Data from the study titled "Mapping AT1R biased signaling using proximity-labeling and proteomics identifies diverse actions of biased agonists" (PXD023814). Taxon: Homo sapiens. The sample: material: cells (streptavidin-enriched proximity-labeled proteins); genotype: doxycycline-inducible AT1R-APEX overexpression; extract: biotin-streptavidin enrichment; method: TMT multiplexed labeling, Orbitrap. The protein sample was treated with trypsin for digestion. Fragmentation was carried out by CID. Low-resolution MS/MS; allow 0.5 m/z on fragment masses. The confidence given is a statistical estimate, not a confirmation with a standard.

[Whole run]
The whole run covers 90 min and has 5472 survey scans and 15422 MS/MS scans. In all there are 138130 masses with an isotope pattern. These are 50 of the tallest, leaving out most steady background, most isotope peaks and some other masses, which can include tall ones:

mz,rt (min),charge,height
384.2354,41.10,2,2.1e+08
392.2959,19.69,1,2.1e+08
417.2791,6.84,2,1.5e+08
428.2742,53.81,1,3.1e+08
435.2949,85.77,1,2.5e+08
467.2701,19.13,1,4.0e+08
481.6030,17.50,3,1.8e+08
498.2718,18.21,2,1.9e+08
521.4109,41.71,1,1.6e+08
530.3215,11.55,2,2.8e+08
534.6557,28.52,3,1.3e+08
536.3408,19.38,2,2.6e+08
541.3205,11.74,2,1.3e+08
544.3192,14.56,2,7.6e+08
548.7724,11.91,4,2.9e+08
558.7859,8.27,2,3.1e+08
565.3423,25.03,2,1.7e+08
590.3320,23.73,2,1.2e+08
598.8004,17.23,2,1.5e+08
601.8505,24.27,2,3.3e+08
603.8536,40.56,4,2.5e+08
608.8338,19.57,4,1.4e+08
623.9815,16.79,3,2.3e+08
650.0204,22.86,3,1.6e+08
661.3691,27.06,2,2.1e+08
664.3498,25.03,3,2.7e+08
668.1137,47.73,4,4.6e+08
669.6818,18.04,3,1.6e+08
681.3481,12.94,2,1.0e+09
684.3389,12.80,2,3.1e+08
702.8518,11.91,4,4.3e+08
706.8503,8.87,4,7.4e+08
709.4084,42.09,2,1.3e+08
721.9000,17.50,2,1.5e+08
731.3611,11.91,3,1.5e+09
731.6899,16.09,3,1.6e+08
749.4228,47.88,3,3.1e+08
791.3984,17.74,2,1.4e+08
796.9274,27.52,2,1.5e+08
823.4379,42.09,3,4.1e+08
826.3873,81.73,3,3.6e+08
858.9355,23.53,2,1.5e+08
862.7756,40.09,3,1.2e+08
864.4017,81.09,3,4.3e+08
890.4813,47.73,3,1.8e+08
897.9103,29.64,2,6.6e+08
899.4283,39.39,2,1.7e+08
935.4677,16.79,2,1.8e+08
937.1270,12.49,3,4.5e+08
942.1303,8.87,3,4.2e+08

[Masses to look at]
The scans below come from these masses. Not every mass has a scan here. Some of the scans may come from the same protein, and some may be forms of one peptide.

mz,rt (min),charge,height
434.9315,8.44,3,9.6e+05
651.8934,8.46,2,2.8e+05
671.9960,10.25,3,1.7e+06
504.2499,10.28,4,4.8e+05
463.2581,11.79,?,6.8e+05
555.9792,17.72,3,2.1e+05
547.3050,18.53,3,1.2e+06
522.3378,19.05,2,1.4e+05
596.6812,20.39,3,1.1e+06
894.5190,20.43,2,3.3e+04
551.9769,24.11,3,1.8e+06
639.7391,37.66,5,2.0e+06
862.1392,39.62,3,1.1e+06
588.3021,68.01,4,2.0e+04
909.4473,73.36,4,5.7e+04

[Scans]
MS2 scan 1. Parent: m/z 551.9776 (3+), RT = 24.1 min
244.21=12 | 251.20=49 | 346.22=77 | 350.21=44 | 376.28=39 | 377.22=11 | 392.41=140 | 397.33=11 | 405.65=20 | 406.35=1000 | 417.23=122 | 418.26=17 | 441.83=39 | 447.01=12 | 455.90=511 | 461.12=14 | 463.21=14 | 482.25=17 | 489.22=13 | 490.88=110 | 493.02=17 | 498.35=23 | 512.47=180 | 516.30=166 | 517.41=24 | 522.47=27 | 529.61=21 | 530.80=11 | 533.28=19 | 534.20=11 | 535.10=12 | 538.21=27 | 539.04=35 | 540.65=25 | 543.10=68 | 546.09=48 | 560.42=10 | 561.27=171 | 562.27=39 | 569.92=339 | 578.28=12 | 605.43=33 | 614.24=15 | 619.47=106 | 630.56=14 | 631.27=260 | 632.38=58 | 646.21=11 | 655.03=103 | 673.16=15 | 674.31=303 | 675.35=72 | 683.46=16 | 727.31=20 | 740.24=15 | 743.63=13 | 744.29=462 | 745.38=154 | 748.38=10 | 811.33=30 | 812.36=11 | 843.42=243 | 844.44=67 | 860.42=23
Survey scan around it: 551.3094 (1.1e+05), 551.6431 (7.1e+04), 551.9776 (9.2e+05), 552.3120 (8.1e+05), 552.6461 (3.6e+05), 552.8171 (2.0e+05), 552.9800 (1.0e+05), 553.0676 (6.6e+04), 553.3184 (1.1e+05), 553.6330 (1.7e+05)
Best hit: (tmt)-TTELHVLDVAGNR
Match confidence: 99%
Source protein: Protein scribble homolog (SCRIB, Q14160)
Peak assignments:
346.22 → y3
417.23 → y4
516.30 → y5
631.27 → y6
744.29 → y7
843.42 → y8
490.88 → y9(2+)
561.27 → b3
674.31 → b4
811.33 → b5
406.35 → b5(2+)
455.90 → b6(2+)
512.47 → b7(2+)
569.92 → b8(2+)
619.47 → b9(2+)
655.03 → b10(2+)
418.26 → y4 isotope
517.41 → y5 isotope
562.27 → b3 isotope
632.38 → y6 isotope
675.35 → b4 isotope
745.38 → y7 isotope
812.36 → b5 isotope
844.44 → y8 isotope

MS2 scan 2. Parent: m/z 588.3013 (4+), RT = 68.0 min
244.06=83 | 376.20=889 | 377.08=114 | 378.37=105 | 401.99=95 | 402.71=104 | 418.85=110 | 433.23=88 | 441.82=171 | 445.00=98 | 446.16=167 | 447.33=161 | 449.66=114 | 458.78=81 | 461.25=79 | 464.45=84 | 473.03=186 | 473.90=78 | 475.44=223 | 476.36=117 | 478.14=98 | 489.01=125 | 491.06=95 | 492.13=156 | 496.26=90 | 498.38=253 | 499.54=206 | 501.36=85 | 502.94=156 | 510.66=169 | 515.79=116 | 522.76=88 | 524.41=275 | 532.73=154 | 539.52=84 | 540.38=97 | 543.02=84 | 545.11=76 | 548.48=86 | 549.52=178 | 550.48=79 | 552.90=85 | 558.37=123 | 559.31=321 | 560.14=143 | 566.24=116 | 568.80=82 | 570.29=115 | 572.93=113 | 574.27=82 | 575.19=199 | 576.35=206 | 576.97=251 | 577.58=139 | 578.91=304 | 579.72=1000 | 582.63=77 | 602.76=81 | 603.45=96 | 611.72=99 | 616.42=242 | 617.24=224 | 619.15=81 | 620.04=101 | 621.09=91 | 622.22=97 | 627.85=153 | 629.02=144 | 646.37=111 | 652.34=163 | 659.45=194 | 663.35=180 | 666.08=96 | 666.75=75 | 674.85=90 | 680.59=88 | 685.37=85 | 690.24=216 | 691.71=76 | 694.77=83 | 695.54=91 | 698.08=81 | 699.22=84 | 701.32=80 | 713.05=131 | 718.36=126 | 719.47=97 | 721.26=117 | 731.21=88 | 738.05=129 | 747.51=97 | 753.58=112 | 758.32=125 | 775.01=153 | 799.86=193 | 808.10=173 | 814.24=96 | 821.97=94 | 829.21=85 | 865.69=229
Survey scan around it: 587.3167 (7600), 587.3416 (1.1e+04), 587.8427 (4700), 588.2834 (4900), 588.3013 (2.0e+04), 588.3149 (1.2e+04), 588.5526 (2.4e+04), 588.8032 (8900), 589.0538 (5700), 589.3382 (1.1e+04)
Best hit: (tmt)-FVVDLSDQVAPTDIEEGMR
Match confidence: 80%
Source protein: 26S proteasome regulatory subunit 7 (PSMC2, P35998), if the peptide is right
Peak assignments:
492.13 → y4
524.41 → y9(2+)
559.31 → y10(2+)
865.69 → b14(2+)

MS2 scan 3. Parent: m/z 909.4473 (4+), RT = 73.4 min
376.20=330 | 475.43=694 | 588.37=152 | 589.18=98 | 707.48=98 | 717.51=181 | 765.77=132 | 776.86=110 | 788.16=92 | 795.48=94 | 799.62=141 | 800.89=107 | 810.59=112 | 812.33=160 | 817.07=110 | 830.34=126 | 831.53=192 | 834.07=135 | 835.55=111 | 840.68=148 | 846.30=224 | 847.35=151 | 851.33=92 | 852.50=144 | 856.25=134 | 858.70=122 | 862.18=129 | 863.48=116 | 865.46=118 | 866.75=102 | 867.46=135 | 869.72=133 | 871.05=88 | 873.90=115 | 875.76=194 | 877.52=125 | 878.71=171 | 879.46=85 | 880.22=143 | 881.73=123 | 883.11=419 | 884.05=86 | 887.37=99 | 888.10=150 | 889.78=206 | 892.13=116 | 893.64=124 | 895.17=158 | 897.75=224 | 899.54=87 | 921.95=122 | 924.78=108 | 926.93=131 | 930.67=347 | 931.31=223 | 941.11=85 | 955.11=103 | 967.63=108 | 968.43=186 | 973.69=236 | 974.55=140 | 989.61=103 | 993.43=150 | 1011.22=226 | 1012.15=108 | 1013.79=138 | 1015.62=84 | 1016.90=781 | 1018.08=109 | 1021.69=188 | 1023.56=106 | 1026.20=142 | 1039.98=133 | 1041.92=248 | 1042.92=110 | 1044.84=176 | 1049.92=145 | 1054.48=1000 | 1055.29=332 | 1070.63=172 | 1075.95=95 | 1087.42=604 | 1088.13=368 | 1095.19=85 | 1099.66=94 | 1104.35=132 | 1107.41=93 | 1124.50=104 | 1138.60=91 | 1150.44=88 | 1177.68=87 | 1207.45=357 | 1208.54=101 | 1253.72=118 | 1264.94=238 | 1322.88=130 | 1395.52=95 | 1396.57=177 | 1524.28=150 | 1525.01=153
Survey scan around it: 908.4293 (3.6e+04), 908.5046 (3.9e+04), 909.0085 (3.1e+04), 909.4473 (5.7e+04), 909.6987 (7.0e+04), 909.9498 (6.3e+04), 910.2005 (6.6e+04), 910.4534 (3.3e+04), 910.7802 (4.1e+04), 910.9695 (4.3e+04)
Best hit: (tmt)-VSPDLC(cam)NEDGLTALHQC(cam)C(cam)IDNFEEIVK(tmt)
Match confidence: 99%
Source protein: Protein phosphatase 1 regulatory inhibitor subunit 16B (PPP1R16B, Q96T49)
Peak assignments:
376.20 → y1
475.43 → y2
588.37 → y3
717.51 → y4
993.43 → y6
1015.62 → b7
1070.63 → b17(2+)
1150.44 → b18(2+)
1207.45 → b19(2+)
1524.28 → b24(2+)

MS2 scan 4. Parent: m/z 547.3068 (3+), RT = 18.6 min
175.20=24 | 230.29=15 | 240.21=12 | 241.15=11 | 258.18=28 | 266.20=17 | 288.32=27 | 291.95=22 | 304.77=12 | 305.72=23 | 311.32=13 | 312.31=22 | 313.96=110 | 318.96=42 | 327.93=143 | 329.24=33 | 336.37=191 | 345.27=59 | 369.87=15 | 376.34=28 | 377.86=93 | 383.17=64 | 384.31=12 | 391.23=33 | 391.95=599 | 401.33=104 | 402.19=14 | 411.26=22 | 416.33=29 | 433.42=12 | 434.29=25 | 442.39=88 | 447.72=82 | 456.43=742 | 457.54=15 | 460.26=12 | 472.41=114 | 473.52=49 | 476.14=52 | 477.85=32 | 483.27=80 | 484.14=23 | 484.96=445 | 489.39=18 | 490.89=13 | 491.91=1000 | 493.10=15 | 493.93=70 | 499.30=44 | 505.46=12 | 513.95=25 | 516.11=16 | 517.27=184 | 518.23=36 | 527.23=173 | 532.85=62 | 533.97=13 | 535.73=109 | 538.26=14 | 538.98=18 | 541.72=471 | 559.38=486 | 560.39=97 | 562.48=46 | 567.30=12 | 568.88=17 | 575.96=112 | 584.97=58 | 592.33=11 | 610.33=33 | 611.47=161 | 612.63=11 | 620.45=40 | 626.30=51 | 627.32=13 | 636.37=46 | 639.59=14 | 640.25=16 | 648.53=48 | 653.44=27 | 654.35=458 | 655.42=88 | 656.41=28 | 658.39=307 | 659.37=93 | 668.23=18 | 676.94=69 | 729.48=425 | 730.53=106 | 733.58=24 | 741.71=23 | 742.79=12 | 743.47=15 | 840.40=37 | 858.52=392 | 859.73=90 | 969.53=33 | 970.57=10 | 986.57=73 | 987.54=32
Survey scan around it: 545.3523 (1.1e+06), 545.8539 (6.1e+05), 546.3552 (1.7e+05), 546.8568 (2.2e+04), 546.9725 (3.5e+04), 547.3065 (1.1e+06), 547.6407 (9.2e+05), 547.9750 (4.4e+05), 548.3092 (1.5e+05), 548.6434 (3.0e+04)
Best hit: (tmt)-DATHQEAVSALLR
Match confidence: 99%
Source protein: Protein scribble homolog (SCRIB, Q14160)
Peak assignments:
175.20 → y1
288.32 → y2
401.33 → y3
472.41 → y4
559.38 → y5
658.39 → y6
729.48 → y7
858.52 → y8
986.57 → y9
493.93 → y9(2+)
562.48 → y10(2+)
648.53 → y12(2+)
345.27 → b1
416.33 → b2
517.27 → b3
654.35 → b4
327.93 → b4(2+)
391.95 → b5(2+)
456.43 → b6(2+)
491.91 → b7(2+)
584.97 → b9(2+)
620.45 → b10(2+)
676.94 → b11(2+)
733.58 → b12(2+)
969.53 → y9-NH3
484.96 → y9-H2O(2+)
499.30 → b3-H2O
636.37 → b4-H2O
575.96 → b9-H2O(2+)
611.47 → b10-H2O(2+)
447.72 → b6-NH3(2+) or b6-H2O(2+)
402.19 → y3 isotope
473.52 → y4 isotope
518.23 → b3 isotope
560.39 → y5 isotope
655.42 → b4 isotope
659.37 → y6 isotope
730.53 → y7 isotope
970.57 → y9-NH3 isotope
987.54 → y9 isotope

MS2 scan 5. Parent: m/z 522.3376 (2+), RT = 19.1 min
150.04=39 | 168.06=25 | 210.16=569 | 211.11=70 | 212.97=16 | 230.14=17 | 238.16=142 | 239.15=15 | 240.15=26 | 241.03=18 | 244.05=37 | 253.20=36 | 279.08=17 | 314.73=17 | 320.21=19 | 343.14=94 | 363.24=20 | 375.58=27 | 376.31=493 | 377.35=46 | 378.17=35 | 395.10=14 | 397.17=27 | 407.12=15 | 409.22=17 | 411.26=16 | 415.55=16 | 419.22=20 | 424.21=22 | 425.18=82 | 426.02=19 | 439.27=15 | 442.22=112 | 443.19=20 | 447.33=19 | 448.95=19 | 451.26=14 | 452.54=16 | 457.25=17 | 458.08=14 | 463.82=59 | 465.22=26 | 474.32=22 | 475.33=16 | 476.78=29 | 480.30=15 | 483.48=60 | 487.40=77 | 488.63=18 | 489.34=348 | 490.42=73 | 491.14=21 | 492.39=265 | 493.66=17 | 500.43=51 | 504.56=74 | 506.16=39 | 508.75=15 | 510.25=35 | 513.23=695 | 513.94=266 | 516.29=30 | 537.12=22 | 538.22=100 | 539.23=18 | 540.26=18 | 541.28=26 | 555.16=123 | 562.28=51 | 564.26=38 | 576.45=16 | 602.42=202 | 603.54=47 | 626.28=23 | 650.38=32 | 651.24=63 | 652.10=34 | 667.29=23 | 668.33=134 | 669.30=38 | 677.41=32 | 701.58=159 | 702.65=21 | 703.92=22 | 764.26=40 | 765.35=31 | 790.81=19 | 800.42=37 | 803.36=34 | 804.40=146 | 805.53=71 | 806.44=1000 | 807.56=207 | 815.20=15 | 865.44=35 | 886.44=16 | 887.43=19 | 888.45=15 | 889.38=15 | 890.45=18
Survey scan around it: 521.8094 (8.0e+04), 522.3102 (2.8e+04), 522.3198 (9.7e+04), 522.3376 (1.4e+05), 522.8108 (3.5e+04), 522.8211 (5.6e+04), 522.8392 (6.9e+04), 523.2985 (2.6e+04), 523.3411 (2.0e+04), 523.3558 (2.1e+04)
Best hit: QDVVLIK(tmt)
Match confidence: 99%
Source protein: Microtubule-actin cross-linking factor 1, isoforms 1/2/3/4/5 (MACF1, Q9UPN3) (or a close relative)
Peak assignments:
376.31 → y1
489.34 → y2
602.42 → y3
701.58 → y4
244.05 → b2
343.14 → b3
442.22 → b4
555.16 → b5
668.33 → b6
424.21 → b4-H2O
425.18 → b4-NH3
538.22 → b5-NH3
650.38 → b6-H2O
513.23 → parent-H2O(2+)
377.35 → y1 isotope
426.02 → b4-NH3 isotope
443.19 → b4 isotope
490.42 → y2 isotope
539.23 → b5-NH3 isotope
603.54 → y3 isotope
669.30 → b6 isotope
702.65 → y4 isotope

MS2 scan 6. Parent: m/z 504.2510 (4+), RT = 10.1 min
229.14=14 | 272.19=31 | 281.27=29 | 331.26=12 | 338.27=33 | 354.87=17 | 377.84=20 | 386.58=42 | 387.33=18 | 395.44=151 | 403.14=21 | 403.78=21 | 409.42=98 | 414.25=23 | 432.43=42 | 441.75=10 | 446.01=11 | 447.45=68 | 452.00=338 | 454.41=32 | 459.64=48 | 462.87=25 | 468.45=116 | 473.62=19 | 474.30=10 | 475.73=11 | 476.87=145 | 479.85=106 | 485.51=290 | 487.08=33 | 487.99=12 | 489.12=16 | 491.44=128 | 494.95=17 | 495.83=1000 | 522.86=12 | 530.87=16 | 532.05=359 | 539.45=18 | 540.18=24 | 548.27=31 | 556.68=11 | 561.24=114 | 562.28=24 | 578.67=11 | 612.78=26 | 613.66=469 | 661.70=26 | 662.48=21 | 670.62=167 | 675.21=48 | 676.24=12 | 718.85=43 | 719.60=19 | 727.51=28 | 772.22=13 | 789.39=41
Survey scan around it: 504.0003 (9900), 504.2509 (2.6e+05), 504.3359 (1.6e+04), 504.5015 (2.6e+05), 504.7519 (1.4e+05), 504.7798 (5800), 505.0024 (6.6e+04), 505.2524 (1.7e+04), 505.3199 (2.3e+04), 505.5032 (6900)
Best hit: (tmt)-TTENNYC(cam)PHYEK(tmt)
Match confidence: 99%
Source protein: Ephrin-B1 (EFNB1, P98172)
Peak assignments:
452.00 → y5(2+)
532.05 → y6(2+)
613.66 → y7(2+)
409.42 → y7(3+)
670.62 → y8(2+)
727.51 → y9(2+)
485.51 → y9(3+)
432.43 → b2
561.24 → b3
675.21 → b4
789.39 → b5
395.44 → b5(2+)
476.87 → b6(2+)
414.25 → b2-H2O
562.28 → b3 isotope
676.24 → b4 isotope

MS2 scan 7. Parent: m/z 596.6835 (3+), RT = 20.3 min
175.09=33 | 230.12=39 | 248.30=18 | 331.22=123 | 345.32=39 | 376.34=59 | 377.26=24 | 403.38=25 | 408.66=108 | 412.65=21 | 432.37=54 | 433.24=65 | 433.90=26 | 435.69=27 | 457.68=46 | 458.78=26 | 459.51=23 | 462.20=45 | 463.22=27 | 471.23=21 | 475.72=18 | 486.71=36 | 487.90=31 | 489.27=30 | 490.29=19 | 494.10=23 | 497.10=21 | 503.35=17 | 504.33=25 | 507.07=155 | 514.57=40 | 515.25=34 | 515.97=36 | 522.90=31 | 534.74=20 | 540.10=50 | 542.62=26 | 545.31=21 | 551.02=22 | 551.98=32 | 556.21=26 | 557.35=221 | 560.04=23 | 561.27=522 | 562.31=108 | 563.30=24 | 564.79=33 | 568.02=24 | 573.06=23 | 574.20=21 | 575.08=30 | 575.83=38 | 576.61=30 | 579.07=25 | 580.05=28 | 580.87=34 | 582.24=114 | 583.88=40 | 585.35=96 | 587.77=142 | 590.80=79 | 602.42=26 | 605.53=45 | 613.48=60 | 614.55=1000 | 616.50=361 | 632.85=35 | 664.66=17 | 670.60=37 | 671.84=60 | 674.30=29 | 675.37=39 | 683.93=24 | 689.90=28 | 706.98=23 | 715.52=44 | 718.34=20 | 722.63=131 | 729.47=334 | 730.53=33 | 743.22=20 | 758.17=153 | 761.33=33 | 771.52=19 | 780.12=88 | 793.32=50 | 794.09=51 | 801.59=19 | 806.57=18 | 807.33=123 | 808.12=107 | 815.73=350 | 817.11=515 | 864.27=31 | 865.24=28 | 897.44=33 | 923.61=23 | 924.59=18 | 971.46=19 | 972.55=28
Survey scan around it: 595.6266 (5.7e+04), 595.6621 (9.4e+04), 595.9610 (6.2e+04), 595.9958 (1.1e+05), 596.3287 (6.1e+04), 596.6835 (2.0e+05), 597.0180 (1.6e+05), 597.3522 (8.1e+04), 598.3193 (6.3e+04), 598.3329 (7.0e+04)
Best hit: (tmt)-DTDISIK(tmt)PEGVR
Match confidence: 99%
Source protein: Reticulon-1 (RTN1, Q16799)
Peak assignments:
175.09 → y1
331.22 → y3
557.35 → y5
614.55 → y9(2+)
722.63 → y11(2+)
345.32 → b1
561.27 → b3
674.30 → b4
761.33 → b5
616.50 → b7(2+)
729.47 → b9(2+)
758.17 → b10(2+)
807.33 → b11(2+)
562.31 → b3 isotope

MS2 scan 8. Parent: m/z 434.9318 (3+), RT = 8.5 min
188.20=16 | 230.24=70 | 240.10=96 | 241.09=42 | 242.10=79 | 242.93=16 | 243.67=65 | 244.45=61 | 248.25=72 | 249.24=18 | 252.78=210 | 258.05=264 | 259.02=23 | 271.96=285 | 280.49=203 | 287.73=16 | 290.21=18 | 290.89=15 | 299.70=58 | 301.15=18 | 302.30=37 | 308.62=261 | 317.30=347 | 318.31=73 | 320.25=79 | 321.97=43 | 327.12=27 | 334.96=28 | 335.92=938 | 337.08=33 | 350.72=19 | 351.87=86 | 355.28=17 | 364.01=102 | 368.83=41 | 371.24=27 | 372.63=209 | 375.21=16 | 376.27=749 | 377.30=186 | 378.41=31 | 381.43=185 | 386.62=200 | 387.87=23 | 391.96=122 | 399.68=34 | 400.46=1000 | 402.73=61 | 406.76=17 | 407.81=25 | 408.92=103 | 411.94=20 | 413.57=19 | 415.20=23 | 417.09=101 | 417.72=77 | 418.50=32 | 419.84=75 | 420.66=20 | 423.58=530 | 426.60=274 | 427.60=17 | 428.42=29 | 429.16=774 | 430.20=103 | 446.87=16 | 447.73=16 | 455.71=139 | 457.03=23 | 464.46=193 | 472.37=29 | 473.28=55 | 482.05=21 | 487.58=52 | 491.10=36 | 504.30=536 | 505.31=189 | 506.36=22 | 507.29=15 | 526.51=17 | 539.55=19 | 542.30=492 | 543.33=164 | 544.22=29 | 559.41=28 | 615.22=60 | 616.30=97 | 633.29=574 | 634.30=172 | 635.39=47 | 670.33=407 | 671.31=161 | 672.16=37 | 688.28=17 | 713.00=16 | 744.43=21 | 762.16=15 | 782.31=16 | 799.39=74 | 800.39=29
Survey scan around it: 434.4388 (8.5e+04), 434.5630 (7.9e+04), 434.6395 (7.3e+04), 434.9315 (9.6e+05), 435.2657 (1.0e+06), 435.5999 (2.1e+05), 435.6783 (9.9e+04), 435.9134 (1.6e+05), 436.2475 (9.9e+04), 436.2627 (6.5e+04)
Best hit: (tmt)-AQIQEQK(tmt)
Match confidence: 99%
Source protein: Microtubule-actin cross-linking factor 1, isoforms 1/2/3/4/5 (MACF1, Q9UPN3) (or a close relative)
Peak assignments:
376.27 → y1
504.30 → y2
252.78 → y2(2+)
633.29 → y3
317.30 → y3(2+)
381.43 → y4(2+)
542.30 → b3
670.33 → b4
335.92 → b4(2+)
799.39 → b5
400.46 → b5(2+)
464.46 → b6(2+)
616.30 → y3-NH3
377.30 → y1 isotope
505.31 → y2 isotope
543.33 → b3 isotope
634.30 → y3 isotope
671.31 → b4 isotope
800.39 → b5 isotope

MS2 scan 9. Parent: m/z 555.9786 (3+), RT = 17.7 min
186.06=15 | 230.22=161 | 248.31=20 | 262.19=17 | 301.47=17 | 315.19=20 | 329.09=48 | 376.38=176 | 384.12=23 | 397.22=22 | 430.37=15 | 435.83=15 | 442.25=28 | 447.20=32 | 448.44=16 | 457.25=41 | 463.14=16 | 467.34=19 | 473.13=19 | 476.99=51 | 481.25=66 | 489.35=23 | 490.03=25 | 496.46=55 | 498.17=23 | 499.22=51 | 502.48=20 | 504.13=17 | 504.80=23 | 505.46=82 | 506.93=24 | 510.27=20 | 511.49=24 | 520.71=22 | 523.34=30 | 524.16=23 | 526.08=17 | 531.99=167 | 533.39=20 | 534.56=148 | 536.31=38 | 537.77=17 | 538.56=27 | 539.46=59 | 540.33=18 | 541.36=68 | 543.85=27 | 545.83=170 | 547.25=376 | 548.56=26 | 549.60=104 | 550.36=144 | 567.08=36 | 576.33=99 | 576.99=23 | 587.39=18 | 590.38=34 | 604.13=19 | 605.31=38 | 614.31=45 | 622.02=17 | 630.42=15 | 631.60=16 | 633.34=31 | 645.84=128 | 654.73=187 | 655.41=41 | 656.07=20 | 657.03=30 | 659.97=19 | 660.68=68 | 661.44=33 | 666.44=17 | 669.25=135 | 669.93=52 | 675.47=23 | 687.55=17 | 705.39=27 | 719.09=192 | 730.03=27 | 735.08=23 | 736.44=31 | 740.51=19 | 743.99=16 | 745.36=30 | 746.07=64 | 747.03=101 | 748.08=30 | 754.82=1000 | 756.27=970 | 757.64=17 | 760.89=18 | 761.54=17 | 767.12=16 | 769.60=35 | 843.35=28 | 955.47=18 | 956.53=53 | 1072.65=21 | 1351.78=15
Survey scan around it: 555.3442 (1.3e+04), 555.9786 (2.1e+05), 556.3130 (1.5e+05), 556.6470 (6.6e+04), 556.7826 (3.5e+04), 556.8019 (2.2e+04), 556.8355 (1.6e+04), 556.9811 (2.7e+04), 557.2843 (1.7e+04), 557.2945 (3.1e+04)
Best hit: (tmt)-VQLSGPQEAEK(tmt), carrying a sodium ion in place of a proton (+21.982 Da) at an undetermined site
Match confidence: 40%
Source protein: COP9 signalosome complex subunit 3 (COPS3, Q9UNS2), if the peptide is right
Peak assignments:
376.38 → y1
576.33 → y3
476.99 → y6(2+)
605.31 → y9(2+)
669.25 → y10(2+)
457.25 → b2
545.83 → b8(2+)
645.84 → b10(2+)
1072.65 → b8-H2O
505.46 → y2 or y7(2+)
550.36 → parent-H2O(3+)

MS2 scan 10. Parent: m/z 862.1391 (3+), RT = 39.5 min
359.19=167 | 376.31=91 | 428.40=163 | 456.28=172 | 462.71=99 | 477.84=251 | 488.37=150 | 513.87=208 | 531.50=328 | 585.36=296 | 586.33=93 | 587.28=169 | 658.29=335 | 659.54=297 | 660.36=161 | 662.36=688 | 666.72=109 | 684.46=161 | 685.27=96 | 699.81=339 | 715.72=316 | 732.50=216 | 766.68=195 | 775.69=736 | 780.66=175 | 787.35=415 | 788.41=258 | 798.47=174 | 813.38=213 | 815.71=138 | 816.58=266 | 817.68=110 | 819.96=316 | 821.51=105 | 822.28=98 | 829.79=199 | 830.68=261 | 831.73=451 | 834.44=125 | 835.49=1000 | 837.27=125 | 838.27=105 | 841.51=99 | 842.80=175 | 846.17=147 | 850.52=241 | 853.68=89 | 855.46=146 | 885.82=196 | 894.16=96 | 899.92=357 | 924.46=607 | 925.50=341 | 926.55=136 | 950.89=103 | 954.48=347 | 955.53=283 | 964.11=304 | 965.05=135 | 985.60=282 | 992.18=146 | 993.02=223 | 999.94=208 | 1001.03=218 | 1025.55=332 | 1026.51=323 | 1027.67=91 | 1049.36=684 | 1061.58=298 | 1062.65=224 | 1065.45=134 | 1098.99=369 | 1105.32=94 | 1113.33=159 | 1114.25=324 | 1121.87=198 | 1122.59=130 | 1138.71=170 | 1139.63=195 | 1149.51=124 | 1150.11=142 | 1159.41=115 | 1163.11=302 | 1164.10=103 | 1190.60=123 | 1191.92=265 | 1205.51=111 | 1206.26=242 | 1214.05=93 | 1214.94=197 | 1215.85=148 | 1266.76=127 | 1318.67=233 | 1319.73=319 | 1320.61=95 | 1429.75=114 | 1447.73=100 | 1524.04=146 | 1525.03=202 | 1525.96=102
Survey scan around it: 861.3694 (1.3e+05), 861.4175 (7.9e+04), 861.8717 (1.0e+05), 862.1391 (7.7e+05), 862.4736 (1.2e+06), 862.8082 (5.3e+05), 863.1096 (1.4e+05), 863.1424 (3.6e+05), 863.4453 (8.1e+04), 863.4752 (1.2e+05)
Best hit: (tmt)-LLEVNGVALQGAEHHEAVEALR
Match confidence: 99%
Source protein: Protein scribble homolog (SCRIB, Q14160)
Peak assignments:
359.19 → y3
488.37 → y4
587.28 → y5
658.29 → y6
787.35 → y7
924.46 → y8
462.71 → y8(2+)
1061.58 → y9
531.50 → y9(2+)
1190.60 → y10
1318.67 → y12
894.16 → y17(2+)
950.89 → y18(2+)
1065.45 → y20(2+)
456.28 → b2
585.36 → b3
684.46 → b4
798.47 → b5
855.46 → b6
954.48 → b7
1025.55 → b8
1138.71 → b9
1266.76 → b10
662.36 → b11(2+)
899.92 → b15(2+)
964.11 → b16(2+)
1049.36 → b18(2+)
699.81 → b18(3+)
1149.51 → b20(2+)
1205.51 → b21(2+)
586.33 → b3 isotope
788.41 → y7 isotope
925.50 → y8 isotope
1062.65 → y9 isotope

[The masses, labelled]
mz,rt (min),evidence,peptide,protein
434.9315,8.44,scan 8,(tmt)-AQIQEQK(tmt),MACF1 (or a close relative)
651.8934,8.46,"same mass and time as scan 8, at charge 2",(tmt)-AQIQEQK(tmt),MACF1 (or a close relative)
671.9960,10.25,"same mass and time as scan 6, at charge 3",(tmt)-TTENNYC(cam)PHYEK(tmt),EFNB1
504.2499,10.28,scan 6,(tmt)-TTENNYC(cam)PHYEK(tmt),EFNB1
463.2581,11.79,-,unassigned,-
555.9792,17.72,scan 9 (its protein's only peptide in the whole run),"(tmt)-VQLSGPQEAEK(tmt) plus a sodium ion in place of a proton (+21.982 Da), site not determined (only a guess)","COPS3, if the peptide is right (rests on one peptide)"
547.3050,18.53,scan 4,(tmt)-DATHQEAVSALLR,SCRIB
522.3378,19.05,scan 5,QDVVLIK(tmt),MACF1 (or a close relative)
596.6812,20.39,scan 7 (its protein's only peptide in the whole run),(tmt)-DTDISIK(tmt)PEGVR,RTN1 (rests on one peptide)
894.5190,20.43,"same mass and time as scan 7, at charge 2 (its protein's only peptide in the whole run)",(tmt)-DTDISIK(tmt)PEGVR,RTN1 (rests on one peptide)
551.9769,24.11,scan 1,(tmt)-TTELHVLDVAGNR,SCRIB
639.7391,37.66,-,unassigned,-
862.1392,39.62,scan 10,(tmt)-LLEVNGVALQGAEHHEAVEALR,SCRIB
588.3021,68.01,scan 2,(tmt)-FVVDLSDQVAPTDIEEGMR (uncertain),"PSMC2, if the peptide is right"
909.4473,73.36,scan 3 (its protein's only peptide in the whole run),(tmt)-VSPDLC(cam)NEDGLTALHQC(cam)C(cam)IDNFEEIVK(tmt),PPP1R16B (rests on one peptide)

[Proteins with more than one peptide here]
- Scans 1, 4 and 10: 3 peptides of Protein scribble homolog (SCRIB, Q14160). These scans cover residues 357-369, 780-801 and 1068-1080 of its 1655 residues.
- Scans 5 and 8: 2 peptides of Microtubule-actin cross-linking factor 1, isoforms 1/2/3/4/5 (MACF1, Q9UPN3). These scans cover residues 5382-5388 and 6516-6522 of its 7388 residues. Each could also come from a close relative.